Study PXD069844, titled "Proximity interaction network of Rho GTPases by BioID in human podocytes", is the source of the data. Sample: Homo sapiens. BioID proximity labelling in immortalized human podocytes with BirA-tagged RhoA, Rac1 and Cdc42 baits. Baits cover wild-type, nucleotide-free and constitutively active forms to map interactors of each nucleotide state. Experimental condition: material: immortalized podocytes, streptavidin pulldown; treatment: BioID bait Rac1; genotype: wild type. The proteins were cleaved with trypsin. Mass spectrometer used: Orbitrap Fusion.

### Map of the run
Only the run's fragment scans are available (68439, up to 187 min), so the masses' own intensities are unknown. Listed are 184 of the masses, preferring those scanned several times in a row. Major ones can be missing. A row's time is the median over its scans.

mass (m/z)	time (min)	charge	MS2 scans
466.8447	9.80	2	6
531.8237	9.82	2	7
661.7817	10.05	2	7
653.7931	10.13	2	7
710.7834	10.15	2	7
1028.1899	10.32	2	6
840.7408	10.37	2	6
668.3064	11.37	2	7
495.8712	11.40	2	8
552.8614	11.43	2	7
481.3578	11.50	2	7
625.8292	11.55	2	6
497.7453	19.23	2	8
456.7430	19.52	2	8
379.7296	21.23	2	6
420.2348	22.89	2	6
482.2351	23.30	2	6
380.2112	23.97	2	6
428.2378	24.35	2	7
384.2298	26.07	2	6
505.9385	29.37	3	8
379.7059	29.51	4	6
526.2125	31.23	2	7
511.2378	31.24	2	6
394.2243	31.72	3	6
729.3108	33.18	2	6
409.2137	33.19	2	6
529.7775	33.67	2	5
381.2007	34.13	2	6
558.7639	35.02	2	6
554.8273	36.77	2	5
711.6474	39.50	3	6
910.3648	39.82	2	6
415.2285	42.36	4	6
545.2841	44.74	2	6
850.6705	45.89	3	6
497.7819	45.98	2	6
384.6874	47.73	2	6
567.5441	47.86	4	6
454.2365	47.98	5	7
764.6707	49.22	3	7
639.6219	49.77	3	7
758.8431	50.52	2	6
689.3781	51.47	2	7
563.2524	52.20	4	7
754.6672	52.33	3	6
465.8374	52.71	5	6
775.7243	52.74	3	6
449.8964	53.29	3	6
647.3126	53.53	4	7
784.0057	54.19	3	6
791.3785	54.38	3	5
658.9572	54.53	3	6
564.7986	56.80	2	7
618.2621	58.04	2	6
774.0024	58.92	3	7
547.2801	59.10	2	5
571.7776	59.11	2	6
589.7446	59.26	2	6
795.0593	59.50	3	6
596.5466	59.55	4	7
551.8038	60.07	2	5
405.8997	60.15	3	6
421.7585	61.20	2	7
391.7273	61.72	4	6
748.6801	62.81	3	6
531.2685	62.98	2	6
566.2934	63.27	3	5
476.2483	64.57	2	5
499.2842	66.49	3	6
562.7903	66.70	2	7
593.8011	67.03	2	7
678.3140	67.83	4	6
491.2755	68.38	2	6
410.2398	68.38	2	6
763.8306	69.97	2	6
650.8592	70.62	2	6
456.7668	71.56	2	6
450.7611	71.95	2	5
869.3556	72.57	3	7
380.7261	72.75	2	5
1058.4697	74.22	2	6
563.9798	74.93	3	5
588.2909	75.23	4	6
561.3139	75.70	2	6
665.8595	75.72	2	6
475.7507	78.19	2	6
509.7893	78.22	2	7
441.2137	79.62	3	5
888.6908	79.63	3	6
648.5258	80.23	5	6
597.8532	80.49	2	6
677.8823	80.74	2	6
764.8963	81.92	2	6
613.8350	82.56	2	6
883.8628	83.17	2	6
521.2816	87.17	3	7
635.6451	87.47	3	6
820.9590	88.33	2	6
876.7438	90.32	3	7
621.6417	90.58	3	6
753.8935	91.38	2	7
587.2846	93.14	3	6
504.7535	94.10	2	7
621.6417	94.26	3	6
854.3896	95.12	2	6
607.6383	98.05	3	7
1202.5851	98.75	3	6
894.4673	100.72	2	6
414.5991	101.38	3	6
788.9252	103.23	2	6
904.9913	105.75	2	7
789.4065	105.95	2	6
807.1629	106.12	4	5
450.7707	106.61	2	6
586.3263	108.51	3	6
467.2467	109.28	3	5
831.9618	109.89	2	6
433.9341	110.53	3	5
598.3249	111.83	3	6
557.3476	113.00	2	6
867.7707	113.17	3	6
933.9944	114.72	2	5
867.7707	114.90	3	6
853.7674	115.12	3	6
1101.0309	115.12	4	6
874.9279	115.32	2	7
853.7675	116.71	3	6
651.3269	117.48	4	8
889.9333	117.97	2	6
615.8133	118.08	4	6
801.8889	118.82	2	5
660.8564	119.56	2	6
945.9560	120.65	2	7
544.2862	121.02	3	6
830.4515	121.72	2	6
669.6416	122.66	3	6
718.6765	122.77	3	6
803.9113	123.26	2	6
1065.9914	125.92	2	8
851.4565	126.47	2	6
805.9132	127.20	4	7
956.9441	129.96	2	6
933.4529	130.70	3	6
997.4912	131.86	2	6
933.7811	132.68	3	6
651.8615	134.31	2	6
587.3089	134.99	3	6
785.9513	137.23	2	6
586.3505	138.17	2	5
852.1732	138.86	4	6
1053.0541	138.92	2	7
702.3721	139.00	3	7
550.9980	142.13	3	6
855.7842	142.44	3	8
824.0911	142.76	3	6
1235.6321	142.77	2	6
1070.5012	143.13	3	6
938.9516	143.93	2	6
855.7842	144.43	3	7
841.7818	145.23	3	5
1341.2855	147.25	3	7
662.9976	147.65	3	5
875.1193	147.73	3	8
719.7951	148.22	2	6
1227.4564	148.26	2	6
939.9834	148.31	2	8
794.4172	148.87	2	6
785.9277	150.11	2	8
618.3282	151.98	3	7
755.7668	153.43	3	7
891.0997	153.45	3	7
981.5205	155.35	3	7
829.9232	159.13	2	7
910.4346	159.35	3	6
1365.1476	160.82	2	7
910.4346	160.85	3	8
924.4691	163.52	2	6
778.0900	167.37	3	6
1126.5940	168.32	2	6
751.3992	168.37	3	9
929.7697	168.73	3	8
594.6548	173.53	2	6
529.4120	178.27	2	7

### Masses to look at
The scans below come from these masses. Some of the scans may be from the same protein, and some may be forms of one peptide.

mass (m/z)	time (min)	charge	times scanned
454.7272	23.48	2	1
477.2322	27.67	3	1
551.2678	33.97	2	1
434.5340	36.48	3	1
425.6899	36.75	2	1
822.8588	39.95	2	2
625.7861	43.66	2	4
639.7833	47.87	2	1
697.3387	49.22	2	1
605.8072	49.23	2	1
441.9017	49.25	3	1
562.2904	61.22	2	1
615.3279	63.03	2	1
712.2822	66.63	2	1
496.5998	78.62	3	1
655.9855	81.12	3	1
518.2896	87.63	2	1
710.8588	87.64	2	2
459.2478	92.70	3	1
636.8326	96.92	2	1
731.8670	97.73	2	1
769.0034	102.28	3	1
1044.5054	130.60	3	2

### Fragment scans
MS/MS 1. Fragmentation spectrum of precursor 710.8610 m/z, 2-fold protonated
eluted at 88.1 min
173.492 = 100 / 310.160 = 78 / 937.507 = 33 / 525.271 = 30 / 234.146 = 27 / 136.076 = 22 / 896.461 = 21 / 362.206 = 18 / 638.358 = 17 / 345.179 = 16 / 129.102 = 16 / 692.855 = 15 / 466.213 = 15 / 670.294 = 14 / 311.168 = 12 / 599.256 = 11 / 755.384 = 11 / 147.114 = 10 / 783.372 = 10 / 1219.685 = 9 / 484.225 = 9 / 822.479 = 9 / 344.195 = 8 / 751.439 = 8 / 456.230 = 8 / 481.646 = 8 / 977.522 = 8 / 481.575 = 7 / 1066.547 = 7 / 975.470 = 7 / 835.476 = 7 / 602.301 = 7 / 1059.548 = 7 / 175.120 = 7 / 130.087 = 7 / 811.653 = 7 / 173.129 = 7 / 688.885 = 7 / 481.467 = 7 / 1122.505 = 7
Fragment matches: 147.114 y1 +K, 234.146 y2 +S, 362.206 y3 +Q, 525.271 y4 +Y, 638.358 y5 +L, 751.439 y6 +L, 822.479 y7 +A, 937.507 y8 +D, 1066.547 y9 +E, 484.225 b2 +K[+226.0776]E, 599.256 b3 +D, 670.294 b4 +A, 783.372 b5 +L, 896.461 b6 +L, 129.102 y1-H2O, 130.087 y1-NH3, 344.195 y3-H2O, 345.179 y3-NH3, 311.168 y5-NH3²⁺, 466.213 b2-H2O, 456.230 a2, 755.384 a5, 136.076 Y immonium
Putative peptide: K[+226.0776]EDALLYQSK
Conf.: fairly confident, 90%
Source protein: Emerin (EMD, P50402)

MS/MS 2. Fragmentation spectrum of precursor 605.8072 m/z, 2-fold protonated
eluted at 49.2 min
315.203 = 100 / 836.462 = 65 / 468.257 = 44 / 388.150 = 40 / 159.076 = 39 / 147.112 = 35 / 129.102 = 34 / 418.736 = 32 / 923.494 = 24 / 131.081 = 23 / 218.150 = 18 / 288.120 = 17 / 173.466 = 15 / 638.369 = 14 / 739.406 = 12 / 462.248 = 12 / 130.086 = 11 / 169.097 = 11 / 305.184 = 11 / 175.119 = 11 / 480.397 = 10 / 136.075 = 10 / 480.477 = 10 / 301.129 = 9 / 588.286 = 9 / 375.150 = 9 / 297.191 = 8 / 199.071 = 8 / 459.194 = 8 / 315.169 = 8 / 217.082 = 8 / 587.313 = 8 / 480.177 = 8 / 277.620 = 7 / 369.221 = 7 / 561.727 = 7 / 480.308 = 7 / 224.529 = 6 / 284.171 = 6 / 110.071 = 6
Fragment matches: 147.112 y1 +K, 284.171 y2 +H, 468.257 y4 +PS, 638.369 y6 +GL, 739.406 y7 +T, 836.462 y8 +P, 418.736 y8²⁺, 923.494 y9 +S, 462.248 y9²⁺, 159.076 b2 +SA, 288.120 b3 +E, 375.150 b4 +S, 129.102 y1-H2O, 130.086 y1-NH3, 131.081 a2, 199.071 ES-H2O internal, 217.082 ES internal, 110.071 H immonium
Putative peptide: SAESPTGLPSHK
Conf.: confident, 99%
Source protein: Synaptotagmin-like protein 4 (SYTL4, Q96C24)

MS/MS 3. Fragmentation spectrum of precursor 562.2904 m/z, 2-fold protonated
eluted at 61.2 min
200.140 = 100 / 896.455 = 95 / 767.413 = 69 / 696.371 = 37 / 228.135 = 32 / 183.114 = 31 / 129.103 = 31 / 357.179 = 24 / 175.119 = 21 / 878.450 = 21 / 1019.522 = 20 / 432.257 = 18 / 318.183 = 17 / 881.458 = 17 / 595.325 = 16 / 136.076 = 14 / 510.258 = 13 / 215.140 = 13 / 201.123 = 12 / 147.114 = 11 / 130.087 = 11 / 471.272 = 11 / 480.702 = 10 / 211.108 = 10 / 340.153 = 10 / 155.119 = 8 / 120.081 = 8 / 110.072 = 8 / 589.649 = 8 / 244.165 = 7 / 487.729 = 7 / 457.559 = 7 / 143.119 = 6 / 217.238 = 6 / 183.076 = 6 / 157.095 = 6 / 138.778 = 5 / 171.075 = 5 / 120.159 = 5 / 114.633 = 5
Fragment matches: 175.119 y1 +R, 432.257 y4 +GTV, 595.325 y5 +Y, 696.371 y6 +T, 767.413 y7 +A, 896.455 y8 +E, 228.135 b2 +NL, 357.179 b3 +E, 878.450 y8-H2O, 211.108 b2-NH3, 340.153 b3-NH3, 200.140 a2, 183.114 TV-H2O internal, 201.123 TV internal, 136.076 Y immonium
Putative peptide: NLEATYGTVR
Conf.: confident, 99%
Source protein: Ankyrin repeat domain-containing protein 26 (ANKRD26, Q9UPS8)

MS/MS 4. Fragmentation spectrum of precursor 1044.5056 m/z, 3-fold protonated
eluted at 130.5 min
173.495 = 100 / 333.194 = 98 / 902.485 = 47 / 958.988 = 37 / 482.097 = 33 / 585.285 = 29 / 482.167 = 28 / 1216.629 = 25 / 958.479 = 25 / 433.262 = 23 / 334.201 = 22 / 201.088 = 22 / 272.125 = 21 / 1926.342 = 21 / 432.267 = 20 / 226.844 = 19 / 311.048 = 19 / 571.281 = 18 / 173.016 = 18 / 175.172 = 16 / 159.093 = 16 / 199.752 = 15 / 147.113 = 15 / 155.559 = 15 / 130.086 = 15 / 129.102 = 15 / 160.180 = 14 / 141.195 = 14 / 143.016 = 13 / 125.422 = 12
Fragment matches: 147.113 y1 +K, 333.194 y2 +W, 432.267 y3 +V, 902.485 y7, 1216.629 y10 +SNL, 958.479 y17²⁺, 201.088 b2 +EA, 272.125 b3 +A, 585.285 b6 +AEL, 129.102 y1-H2O, 130.086 y1-NH3, 159.093 W immonium, 958.988 y17²⁺ isotope
Putative peptide: EAAAELESGSIASPLGSTDESNLNQDLVWK
Conf.: fairly confident, 90%
Source protein: Ankyrin repeat domain-containing protein 26 (ANKRD26, Q9UPS8)

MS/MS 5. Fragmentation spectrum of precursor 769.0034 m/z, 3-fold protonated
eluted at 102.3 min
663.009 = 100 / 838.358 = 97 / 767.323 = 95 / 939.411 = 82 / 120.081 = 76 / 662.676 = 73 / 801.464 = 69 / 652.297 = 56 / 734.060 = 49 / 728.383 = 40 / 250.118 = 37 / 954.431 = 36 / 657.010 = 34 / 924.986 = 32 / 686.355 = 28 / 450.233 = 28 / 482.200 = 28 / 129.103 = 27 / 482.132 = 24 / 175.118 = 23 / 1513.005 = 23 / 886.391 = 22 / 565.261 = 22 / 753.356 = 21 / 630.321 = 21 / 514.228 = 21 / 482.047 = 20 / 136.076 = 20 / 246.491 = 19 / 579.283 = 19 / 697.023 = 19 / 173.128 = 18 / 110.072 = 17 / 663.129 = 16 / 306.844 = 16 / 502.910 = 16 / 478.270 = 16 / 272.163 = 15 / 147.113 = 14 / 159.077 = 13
Fragment matches: 175.118 y1 +R, 450.233 y4 +STS, 565.261 y5 +D, 652.297 y6 +S, 767.323 y7 +D, 838.358 y8 +A, 939.411 y9 +T, 159.077 b2 +SA, 272.163 b3 +L, 886.391 b9-H2O, 120.081 F immonium
Putative peptide: SALEAESESLDSFTADSDSTSR
Conf.: fairly confident, 90%
Source protein: Synaptotagmin-like protein 4 (SYTL4, Q96C24)

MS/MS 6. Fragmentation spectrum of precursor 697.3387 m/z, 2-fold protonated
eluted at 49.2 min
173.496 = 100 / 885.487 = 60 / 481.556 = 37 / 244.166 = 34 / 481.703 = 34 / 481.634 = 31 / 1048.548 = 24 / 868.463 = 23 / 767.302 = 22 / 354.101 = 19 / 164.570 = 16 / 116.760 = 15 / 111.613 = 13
Fragment matches: 244.166 y2 +PK, 885.487 y10, 1048.548 y11 +Y, 767.302 b10, 868.463 y10-NH3
Putative peptide: GSSGGYGSGGAALQPK
Conf.: fairly confident, 90%
Source protein: WAS/WASL-interacting protein family member 2 (WIPF2, Q8TF74)

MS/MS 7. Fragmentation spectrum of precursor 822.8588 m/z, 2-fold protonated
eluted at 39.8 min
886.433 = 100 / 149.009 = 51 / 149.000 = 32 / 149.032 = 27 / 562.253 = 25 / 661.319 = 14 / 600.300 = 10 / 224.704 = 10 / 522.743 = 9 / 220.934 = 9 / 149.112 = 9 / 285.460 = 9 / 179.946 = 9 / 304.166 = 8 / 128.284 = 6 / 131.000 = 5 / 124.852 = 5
Fragment matches: 304.166 y2 +ER, 562.253 y4 +EE, 661.319 y5 +V, 886.433 y7 +PQ
Putative peptide: EGSENNQPQVEEER
Conf.: fairly confident, 90%
Source protein: Ankyrin repeat domain-containing protein 26 (ANKRD26, Q9UPS8)

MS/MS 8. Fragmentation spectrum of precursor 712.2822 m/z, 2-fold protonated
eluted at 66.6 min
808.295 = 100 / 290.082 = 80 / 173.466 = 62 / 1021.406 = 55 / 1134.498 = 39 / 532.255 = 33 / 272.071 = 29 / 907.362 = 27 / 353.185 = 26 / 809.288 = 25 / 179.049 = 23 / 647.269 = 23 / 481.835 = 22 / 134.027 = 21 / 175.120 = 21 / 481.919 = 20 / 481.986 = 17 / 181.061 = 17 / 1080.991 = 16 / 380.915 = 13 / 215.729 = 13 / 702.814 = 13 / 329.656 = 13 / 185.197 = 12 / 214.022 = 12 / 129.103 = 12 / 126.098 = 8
Fragment matches: 175.120 y1 +R, 532.255 y4 +NEN, 808.295 y6 +C[+58.0055]D, 907.362 y7 +V, 1021.406 y8 +N, 1134.498 y9 +L, 290.082 b2 +C[+58.0055]Q, 272.071 b2-H2O, 134.027 a1
Putative peptide: C[+58.0055]QLNVC[+58.0055]DNENR
Conf.: confident, 99%
Source protein: Ankyrin repeat domain-containing protein 26 (ANKRD26, Q9UPS8)

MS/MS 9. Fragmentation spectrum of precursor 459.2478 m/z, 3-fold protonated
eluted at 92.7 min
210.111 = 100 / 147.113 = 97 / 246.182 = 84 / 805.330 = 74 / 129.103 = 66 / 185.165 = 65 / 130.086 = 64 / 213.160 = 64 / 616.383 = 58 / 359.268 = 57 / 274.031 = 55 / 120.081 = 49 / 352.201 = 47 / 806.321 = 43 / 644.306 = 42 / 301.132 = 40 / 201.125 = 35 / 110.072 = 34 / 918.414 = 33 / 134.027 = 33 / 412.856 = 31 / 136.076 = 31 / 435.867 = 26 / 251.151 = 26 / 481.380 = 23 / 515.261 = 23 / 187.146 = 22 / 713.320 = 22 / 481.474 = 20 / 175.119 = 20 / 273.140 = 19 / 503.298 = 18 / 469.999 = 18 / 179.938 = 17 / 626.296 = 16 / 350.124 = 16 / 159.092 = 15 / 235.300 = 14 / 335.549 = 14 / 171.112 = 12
Fragment matches: 147.113 y1 +K, 246.182 y2 +V, 359.268 y3 +L, 352.201 b3 +TLH, 515.261 b4 +Y, 644.306 b5 +E, 805.330 b6 +C[+58.0055], 918.414 b7 +I, 129.103 y1-H2O, 130.086 y1-NH3, 626.296 b5-H2O, 187.146 a2, 185.165 IV-CO internal, 213.160 IV internal, 251.151 LH internal, 301.132 HY internal, 110.072 H immonium, 136.076 Y immonium
Putative peptide: TLHYEC[+58.0055]IVLVK
Conf.: confident, 99%
Source protein: ADP-sugar pyrophosphatase (NUDT5, Q9UKK9)

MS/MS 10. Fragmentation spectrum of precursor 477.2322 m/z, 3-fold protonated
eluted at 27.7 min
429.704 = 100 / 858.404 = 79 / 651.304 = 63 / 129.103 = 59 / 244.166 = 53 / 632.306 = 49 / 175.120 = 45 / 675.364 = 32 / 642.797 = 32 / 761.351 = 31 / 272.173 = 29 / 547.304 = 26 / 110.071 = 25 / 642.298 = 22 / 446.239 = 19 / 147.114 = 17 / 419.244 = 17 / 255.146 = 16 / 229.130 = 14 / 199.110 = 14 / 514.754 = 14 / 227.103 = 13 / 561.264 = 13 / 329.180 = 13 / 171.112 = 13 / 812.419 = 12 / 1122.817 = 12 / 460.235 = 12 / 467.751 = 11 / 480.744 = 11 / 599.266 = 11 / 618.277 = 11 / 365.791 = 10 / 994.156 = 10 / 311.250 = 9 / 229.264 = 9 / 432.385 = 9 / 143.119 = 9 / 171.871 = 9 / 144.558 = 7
Fragment matches: 175.120 y1 +R, 272.173 y2 +P, 419.244 y3 +F, 547.304 y4 +Q, 675.364 y5 +Q, 812.419 y6 +H, 514.754 y8²⁺ +TD, 651.304 y11²⁺ +SGE, 618.277 b6, 599.266 y10-NH3²⁺, 642.298 y11-H2O²⁺, 642.797 y11-NH3²⁺, 199.110 b2-NH3, 255.146 b3-H2O, 110.071 H immonium
Putative peptide: KSGETDHQQFPR
Conf.: confident, 99%
Source protein: Ankyrin repeat domain-containing protein 26 (ANKRD26, Q9UPS8)

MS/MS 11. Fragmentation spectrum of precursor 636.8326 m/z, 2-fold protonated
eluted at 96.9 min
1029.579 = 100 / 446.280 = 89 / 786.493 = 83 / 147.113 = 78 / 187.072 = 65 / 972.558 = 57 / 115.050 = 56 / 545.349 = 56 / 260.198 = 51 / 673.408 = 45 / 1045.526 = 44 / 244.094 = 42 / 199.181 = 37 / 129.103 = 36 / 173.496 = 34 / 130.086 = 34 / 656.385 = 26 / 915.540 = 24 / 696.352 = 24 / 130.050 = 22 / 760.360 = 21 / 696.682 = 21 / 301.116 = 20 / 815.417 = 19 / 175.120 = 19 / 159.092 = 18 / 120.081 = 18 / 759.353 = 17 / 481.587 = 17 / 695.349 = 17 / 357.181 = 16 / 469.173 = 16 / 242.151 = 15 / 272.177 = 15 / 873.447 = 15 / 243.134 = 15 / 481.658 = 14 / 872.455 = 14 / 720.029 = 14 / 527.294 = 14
Fragment matches: 147.113 y1 +K, 260.198 y2 +I, 446.280 y3 +W, 545.349 y4 +V, 673.408 y5 +Q, 786.493 y6 +L, 915.540 y7 +E, 972.558 y8 +G, 1029.579 y9 +G, 115.050 b2 +GG, 244.094 b3 +E, 301.116 b4 +G, 129.103 y1-H2O, 130.086 y1-NH3, 656.385 y5-NH3, 469.173 b6-H2O, 187.072 GE internal, 242.151 LQ internal, 243.134 EL internal, 357.181 GGEL internal, 159.092 W immonium
Putative peptide: GGEGGELQVWIK
Conf.: confident, 99%
Source protein: Synaptotagmin-like protein 4 (SYTL4, Q96C24)

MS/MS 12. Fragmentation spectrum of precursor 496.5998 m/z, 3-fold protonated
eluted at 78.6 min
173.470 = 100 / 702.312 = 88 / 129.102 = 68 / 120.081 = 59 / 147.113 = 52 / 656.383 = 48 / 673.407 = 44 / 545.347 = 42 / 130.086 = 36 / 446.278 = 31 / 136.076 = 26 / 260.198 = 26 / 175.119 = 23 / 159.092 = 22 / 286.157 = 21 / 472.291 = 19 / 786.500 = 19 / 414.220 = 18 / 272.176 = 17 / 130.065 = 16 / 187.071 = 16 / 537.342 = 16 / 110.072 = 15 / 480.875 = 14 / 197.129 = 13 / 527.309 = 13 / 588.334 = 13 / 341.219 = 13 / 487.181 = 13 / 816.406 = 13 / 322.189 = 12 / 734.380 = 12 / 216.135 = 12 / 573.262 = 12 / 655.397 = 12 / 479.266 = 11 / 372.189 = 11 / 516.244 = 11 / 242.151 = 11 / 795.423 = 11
Against scan 11, this peptide measures about 215.13 Da heavier. Recurring here: that scan's y1, y2, y3, y4 and y5. Shifted by that mass: that scan's b4 to 516.244 (b6 here).
Fragment matches: 147.113 y1 +K, 260.198 y2 +I, 446.278 y3 +W, 545.347 y4 +V, 673.407 y5 +Q, 216.135 b2 +SK, 516.244 b6, 573.262 b7 +G, 702.312 b8 +E, 129.102 y1-H2O, 130.086 y1-NH3, 656.383 y5-NH3, 187.071 GE internal, 242.151 LQ internal, 286.157 VW internal, 341.219 LQV internal, 372.189 KGGE internal, 159.092 W immonium
Putative peptide: SKGGEGGELQVWIK
Conf.: confident, 99%
Source protein: Synaptotagmin-like protein 4 (SYTL4, Q96C24)

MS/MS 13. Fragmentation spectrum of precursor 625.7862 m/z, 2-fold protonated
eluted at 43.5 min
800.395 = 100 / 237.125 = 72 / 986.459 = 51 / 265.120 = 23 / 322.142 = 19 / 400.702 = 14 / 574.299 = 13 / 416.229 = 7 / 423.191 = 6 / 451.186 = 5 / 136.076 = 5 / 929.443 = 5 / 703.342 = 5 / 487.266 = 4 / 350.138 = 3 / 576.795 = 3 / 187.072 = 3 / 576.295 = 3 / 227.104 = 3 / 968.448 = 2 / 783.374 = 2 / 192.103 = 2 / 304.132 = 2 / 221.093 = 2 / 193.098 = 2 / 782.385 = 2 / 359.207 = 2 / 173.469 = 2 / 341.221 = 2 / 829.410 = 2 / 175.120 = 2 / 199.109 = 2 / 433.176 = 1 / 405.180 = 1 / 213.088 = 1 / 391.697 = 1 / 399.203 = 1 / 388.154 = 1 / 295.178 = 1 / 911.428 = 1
Fragment matches: 175.120 y1 +R, 359.207 y3 +PS, 416.229 y4 +G, 487.266 y5 +A, 574.299 y6 +S, 703.342 y7 +E, 800.395 y8 +P, 400.702 y8²⁺, 929.443 y9 +E, 986.459 y10 +G, 265.120 b2 +TY, 322.142 b3 +G, 451.186 b4 +E, 399.203 y4-NH3, 782.385 y8-H2O, 783.374 y8-NH3, 391.697 y8-H2O²⁺, 911.428 y9-H2O, 968.448 y10-H2O, 304.132 b3-H2O, 433.176 b4-H2O, 237.125 a2, 423.191 a4, 187.072 GE internal, 193.098 YG-CO internal, 199.109 EP-CO internal, 221.093 YG internal, 227.104 EP internal, 350.138 YGE internal, 136.076 Y immonium
Putative peptide: TYGEPESAGPSR
Conf.: confident, 99%
Source protein: Emerin (EMD, P50402)

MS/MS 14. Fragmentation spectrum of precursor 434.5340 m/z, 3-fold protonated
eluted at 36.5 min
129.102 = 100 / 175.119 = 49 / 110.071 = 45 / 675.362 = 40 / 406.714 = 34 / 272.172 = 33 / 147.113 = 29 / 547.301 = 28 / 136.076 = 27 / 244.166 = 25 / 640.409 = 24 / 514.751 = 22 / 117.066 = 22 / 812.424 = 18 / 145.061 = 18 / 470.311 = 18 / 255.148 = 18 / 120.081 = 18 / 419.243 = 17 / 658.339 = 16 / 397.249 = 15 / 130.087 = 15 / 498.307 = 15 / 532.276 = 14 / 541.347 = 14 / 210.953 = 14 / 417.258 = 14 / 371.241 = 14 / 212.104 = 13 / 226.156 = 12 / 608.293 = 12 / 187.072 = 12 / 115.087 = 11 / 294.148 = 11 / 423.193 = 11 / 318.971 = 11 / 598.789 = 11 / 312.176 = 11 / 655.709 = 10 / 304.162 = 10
Relative to scan 10, this peptide measures about 128.09 Da lighter. The peaks in common include scan 10's y1, y2, y3, y4, y5, y6 and y8²⁺.
Fragment matches: 175.119 y1 +R, 272.172 y2 +P, 419.243 y3 +F, 547.301 y4 +Q, 675.362 y5 +Q, 812.424 y6 +H, 406.714 y6²⁺, 514.751 y8²⁺ +TD, 145.061 b2 +SG, 255.148 y2-NH3, 658.339 y5-NH3, 117.066 a2, 187.072 GE internal, 110.071 H immonium, 120.081 F immonium
Putative peptide: SGETDHQQFPR
Conf.: confident, 99%
Source protein: Ankyrin repeat domain-containing protein 26 (ANKRD26, Q9UPS8)

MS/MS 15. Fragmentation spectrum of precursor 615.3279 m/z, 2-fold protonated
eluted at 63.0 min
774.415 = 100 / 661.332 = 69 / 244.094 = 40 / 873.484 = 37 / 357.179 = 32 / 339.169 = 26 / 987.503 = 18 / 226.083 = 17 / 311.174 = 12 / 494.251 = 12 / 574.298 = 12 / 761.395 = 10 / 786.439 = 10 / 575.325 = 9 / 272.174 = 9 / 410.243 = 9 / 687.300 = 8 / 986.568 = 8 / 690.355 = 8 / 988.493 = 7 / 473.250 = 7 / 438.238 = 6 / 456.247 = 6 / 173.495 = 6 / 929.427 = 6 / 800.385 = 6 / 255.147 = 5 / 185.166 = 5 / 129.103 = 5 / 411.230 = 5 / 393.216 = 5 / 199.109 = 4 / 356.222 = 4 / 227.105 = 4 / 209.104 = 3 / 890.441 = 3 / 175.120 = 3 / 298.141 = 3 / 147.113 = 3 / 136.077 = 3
Fragment matches: 175.120 y1 +R, 272.174 y2 +P, 473.250 y4 +SN, 574.298 y5 +T, 661.332 y6 +S, 774.415 y7 +I, 873.484 y8 +V, 986.568 y9 +L, 244.094 b2 +EN, 357.179 b3 +L, 456.247 b4 +V, 255.147 y2-NH3, 226.083 b2-H2O, 339.169 b3-H2O, 438.238 b4-H2O
Putative peptide: ENLVISTSNPR
Conf.: confident, 99%
Source protein: Ankyrin repeat domain-containing protein 26 (ANKRD26, Q9UPS8)

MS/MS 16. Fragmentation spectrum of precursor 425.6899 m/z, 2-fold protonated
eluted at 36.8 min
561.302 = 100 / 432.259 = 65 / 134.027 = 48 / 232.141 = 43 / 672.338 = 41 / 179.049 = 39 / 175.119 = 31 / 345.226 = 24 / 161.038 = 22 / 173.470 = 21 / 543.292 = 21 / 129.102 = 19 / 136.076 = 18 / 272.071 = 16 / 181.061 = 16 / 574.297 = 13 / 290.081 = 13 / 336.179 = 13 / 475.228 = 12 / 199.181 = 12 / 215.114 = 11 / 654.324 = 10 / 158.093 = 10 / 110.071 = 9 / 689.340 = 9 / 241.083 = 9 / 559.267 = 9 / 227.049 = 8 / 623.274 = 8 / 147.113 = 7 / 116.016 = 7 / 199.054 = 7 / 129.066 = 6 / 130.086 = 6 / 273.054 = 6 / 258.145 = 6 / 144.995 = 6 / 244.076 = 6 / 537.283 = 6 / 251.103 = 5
Fragment matches: 175.119 y1 +R, 232.141 y2 +G, 345.226 y3 +L, 432.259 y4 +S, 561.302 y5 +E, 290.081 b2 +C[+58.0055]Q, 158.093 y1-NH3, 215.114 y2-NH3, 543.292 y5-H2O, 672.338 y6-NH3, 336.179 y6-H2O²⁺, 272.071 b2-H2O, 273.054 b2-NH3, 134.027 a1, 258.145 SLG internal
Putative peptide: C[+58.0055]QESLGR
Conf.: confident, 99%
Source protein: Synaptotagmin-like protein 4 (SYTL4, Q96C24)

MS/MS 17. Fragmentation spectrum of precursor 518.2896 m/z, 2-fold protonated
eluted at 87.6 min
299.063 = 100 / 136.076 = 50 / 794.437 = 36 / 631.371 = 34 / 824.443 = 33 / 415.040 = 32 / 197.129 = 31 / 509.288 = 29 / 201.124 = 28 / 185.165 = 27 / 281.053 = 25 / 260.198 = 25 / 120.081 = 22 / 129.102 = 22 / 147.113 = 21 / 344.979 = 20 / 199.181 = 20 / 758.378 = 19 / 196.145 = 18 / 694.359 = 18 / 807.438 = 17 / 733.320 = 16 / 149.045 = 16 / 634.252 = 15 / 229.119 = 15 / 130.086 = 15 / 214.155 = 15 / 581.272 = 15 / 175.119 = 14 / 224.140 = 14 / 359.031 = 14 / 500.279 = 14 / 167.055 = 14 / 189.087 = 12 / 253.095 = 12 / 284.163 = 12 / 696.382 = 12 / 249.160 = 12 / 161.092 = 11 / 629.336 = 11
Fragment matches: 147.113 y1 +K, 260.198 y2 +L, 631.371 y5 +LEE, 794.437 y6 +Y, 129.102 y1-H2O, 130.086 y1-NH3, 224.140 b2-H2O, 500.279 b4-H2O, 629.336 b5-H2O, 758.378 b6-H2O, 214.155 a2, 509.288 parent-H2O²⁺, 136.076 Y immonium
Putative peptide: QLYLEELK
Conf.: fairly confident, 95%
Source protein: Ankyrin repeat domain-containing protein 26 (ANKRD26, Q9UPS8)

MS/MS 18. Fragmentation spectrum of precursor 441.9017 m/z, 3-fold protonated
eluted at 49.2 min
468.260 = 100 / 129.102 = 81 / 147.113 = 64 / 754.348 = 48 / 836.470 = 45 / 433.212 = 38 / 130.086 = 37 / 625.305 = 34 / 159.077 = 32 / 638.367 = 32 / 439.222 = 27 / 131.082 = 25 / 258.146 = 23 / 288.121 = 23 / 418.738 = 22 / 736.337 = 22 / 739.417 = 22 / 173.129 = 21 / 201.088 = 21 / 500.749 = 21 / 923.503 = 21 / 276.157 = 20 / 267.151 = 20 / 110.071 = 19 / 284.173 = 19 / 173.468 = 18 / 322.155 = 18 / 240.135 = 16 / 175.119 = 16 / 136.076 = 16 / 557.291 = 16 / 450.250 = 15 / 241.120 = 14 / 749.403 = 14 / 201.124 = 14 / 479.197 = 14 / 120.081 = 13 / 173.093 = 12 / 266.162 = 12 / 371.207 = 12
Relative to scan 2, this peptide measures about 113.08 Da heavier. Recurring here: that scan's y1, y2, y4, y6, y7, y8, y8²⁺ and y9.
Fragment matches: 147.113 y1 +K, 284.173 y2 +H, 371.207 y3 +S, 468.260 y4 +P, 638.367 y6 +GL, 739.417 y7 +T, 836.470 y8 +P, 418.738 y8²⁺, 923.503 y9 +S, 201.124 b2 +IS, 129.102 y1-H2O, 130.086 y1-NH3, 266.162 y2-H2O, 267.151 y2-NH3, 450.250 y4-H2O, 173.129 a2, 131.082 SA-CO internal, 159.077 SA internal, 173.093 AE-CO internal, 201.088 AE internal, 288.121 SAE internal, 322.155 PSH internal, 110.071 H immonium
Putative peptide: ISAESPTGLPSHK
Conf.: confident, 99%
Source protein: Synaptotagmin-like protein 4 (SYTL4, Q96C24)

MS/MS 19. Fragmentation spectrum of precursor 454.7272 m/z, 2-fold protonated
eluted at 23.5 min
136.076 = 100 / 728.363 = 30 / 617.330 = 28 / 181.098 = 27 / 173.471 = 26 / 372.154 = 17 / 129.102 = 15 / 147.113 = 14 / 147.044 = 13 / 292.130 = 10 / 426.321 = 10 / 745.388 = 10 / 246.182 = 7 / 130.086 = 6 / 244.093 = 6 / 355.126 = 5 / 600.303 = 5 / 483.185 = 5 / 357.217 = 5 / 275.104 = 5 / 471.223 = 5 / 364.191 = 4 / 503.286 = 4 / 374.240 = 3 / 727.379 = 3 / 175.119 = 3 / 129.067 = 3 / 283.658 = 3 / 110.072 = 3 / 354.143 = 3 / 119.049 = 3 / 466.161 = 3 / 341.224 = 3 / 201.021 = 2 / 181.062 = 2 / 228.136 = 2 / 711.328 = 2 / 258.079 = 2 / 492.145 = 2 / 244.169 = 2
Fragment matches: 147.113 y1 +K, 246.182 y2 +V, 374.240 y3 +Q, 503.286 y4 +E, 617.330 y5 +N, 745.388 y6 +Q, 292.130 b2 +YQ, 129.102 y1-H2O, 130.086 y1-NH3, 357.217 y3-NH3, 600.303 y5-NH3, 727.379 y6-H2O, 728.363 y6-NH3, 364.191 y6-H2O²⁺, 275.104 b2-NH3, 228.136 QV internal, 244.093 NE internal, 354.143 QNE-H2O internal, 372.154 QNE internal, 471.223 NEQV internal, 136.076 Y immonium
Putative peptide: YQNEQVK
Conf.: confident, 99%
Source protein: Ankyrin repeat domain-containing protein 26 (ANKRD26, Q9UPS8)

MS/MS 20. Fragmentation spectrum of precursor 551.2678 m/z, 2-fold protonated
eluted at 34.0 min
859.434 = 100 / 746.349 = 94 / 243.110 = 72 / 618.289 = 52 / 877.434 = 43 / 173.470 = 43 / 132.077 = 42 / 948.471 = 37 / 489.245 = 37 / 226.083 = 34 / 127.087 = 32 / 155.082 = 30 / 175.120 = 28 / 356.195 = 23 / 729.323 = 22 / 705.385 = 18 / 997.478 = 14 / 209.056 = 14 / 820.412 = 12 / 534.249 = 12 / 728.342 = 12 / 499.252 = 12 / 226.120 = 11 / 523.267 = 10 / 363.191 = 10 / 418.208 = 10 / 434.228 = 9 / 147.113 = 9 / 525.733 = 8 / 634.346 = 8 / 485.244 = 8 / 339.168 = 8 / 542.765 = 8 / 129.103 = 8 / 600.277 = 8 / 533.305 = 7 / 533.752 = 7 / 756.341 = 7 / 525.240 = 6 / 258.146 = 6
Fragment matches: 175.120 y1 +R, 418.208 y3 +QD, 489.245 y4 +A, 618.289 y5 +E, 746.349 y6 +Q, 859.434 y7 +L, 243.110 b2 +NQ, 356.195 b3 +L, 600.277 y5-H2O, 728.342 y6-H2O, 729.323 y6-NH3, 485.244 y8-H2O²⁺, 226.083 b2-NH3, 339.168 b3-NH3, 499.252 QLQE internal
Putative peptide: NQLQEAQDR
Conf.: confident, 99%
Source protein: Ankyrin repeat domain-containing protein 26 (ANKRD26, Q9UPS8)
Further peaks fit a co-eluting peptide: GPAGDATVASEK [z=2] - 147.113 y1, 155.082 b2, 226.120 b3, 363.191 y3, 434.228 y4, 634.346 y6, 705.385 y7, 820.412 y8, 877.434 y9, 948.471 y10

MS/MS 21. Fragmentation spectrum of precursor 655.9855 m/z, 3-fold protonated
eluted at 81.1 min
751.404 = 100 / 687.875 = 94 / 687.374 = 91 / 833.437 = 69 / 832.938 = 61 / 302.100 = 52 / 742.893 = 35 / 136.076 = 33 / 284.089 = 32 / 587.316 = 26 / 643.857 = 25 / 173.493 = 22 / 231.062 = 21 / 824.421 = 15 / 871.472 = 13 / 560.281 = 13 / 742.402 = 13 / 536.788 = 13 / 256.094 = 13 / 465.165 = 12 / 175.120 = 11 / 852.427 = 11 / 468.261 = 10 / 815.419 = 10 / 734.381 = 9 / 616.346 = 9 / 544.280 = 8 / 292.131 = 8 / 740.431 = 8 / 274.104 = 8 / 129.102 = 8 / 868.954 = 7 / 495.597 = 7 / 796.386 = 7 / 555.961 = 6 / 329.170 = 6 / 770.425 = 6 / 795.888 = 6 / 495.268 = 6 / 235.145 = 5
Fragment matches: 175.120 y1 +R, 616.346 y6, 468.261 y8²⁺ +YR, 536.788 y9²⁺ +H, 587.316 y10²⁺ +T, 643.857 y11²⁺ +I, 687.374 y12²⁺ +S, 751.404 y13²⁺ +Q, 832.938 y14²⁺ +Y, 231.062 b2 +[+27.9949]-DS, 302.100 b3 +A, 465.165 b4 +Y, 742.402 y13-H2O²⁺, 742.893 y13-NH3²⁺, 824.421 y14-NH3²⁺, 284.089 b3-H2O, 274.104 a3, 292.131 YQ internal, 136.076 Y immonium, 687.875 y12²⁺ isotope, 833.437 y14²⁺ isotope
Putative peptide: [+27.9949]-DSAYQSITHYRPVSASR
Conf.: leaning, 70%
Alternatives: DS[+27.9949]AYQSITHYRPVSASR (doubtful, 15%)
Source protein: Emerin (EMD, P50402)

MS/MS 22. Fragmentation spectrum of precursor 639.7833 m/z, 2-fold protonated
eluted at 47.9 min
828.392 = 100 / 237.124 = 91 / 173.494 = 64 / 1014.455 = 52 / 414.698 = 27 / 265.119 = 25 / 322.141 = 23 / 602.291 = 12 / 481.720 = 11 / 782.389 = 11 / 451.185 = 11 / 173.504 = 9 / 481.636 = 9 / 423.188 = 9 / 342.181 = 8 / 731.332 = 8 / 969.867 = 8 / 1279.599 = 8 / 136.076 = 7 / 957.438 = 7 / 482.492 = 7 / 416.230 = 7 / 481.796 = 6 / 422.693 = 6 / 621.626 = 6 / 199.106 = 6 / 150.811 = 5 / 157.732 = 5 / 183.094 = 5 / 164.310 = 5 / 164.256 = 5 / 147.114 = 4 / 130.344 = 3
Relative to scan 13, the neutral mass is about 27.99 Da heavier. The peaks in common include scan 13's b2, b3, b4 and y4. Moved by the same mass, divided by the ion's charge: scan 13's y6 to 602.291, y7 to 731.332, y8 to 828.392, y8²⁺ to 414.698, y9 to 957.438.
Fragment matches: 416.230 y4, 602.291 y6 +S[+27.9949]A, 731.332 y7 +E, 828.392 y8 +P, 414.698 y8²⁺, 957.438 y9 +E, 1014.455 y10 +G, 265.119 b2 +TY, 322.141 b3 +G, 451.185 b4 +E, 342.181 y3-NH3, 237.124 a2, 423.188 a4, 136.076 Y immonium
Putative peptide: TYGEPES[+27.9949]AGPSR
Conf.: fairly confident, 85%
Source protein: Emerin (EMD, P50402)

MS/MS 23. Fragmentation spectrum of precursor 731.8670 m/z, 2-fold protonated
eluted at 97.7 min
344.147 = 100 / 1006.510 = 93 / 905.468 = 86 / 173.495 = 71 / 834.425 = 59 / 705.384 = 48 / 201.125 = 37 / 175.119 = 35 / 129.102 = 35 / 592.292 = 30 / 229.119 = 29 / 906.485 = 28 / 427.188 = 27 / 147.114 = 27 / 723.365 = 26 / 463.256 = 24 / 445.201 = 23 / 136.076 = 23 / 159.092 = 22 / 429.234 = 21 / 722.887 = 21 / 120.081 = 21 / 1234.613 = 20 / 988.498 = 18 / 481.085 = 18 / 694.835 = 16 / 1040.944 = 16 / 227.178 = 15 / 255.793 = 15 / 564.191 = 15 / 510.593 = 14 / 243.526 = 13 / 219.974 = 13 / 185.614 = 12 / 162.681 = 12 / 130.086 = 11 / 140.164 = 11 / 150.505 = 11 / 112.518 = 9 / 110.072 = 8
Fragment matches: 147.114 y1 +K, 463.256 y5, 592.292 y6 +E, 705.384 y7 +L, 834.425 y8 +E, 905.468 y9 +A, 1006.510 y10 +T, 1234.613 y12 +DL, 229.119 b2 +ID, 344.147 b3 +D, 129.102 y1-H2O, 130.086 y1-NH3, 988.498 y10-H2O, 201.125 a2, 723.365 parent-NH3²⁺
Putative peptide: IDDLTAELETAGSK
Conf.: confident, 99%
Source protein: Ankyrin repeat domain-containing protein 26 (ANKRD26, Q9UPS8)

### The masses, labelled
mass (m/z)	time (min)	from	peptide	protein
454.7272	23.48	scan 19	YQNEQVK	ANKRD26
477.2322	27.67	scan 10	KSGETDHQQFPR	ANKRD26
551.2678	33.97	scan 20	NQLQEAQDR	ANKRD26
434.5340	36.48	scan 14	SGETDHQQFPR	ANKRD26
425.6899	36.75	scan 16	C[+58.0055]QESLGR	SYTL4
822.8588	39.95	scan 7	EGSENNQPQVEEER	ANKRD26
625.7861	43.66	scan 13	TYGEPESAGPSR	EMD
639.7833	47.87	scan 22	TYGEPES[+27.9949]AGPSR	EMD
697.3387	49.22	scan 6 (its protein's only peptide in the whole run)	GSSGGYGSGGAALQPK	WIPF2 (rests on one peptide)
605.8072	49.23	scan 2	SAESPTGLPSHK	SYTL4
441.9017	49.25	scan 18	ISAESPTGLPSHK	SYTL4
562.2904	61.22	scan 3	NLEATYGTVR	ANKRD26
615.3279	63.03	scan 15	ENLVISTSNPR	ANKRD26
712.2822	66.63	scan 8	C[+58.0055]QLNVC[+58.0055]DNENR	ANKRD26
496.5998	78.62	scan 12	SKGGEGGELQVWIK	SYTL4
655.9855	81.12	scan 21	[+27.9949]-DSAYQSITHYRPVSASR (site uncertain)	EMD
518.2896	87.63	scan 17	QLYLEELK	ANKRD26
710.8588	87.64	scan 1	K[+226.0776]EDALLYQSK	EMD
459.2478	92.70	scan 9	TLHYEC[+58.0055]IVLVK	NUDT5
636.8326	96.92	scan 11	GGEGGELQVWIK	SYTL4
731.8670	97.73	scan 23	IDDLTAELETAGSK	ANKRD26
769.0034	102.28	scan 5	SALEAESESLDSFTADSDSTSR	SYTL4
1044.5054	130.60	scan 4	EAAAELESGSIASPLGSTDESNLNQDLVWK	ANKRD26

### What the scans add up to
- Scans 1, 13, 21 and 22: 3 peptides of Emerin (EMD, P50402). These scans cover residues 79-88, 104-115 and 158-174 of its 254 residues.
- Scans 2, 5, 11, 12, 16 and 18: 6 peptides of Synaptotagmin-like protein 4 (SYTL4, Q96C24). These scans cover residues 66-72, 193-214, 484-496 and 520-533 of its 671 residues.
- Scans 3, 4, 7, 8, 10, 14, 15, 17, 19, 20 and 23: 11 peptides of Ankyrin repeat domain-containing protein 26 (ANKRD26, Q9UPS8). These scans cover residues 104-114, 291-300, 537-550, 586-597, 1115-1121, 1268-1276, 1406-1419, 1557-1564, 1629-1639 and 1666-1695 of its 1710 residues.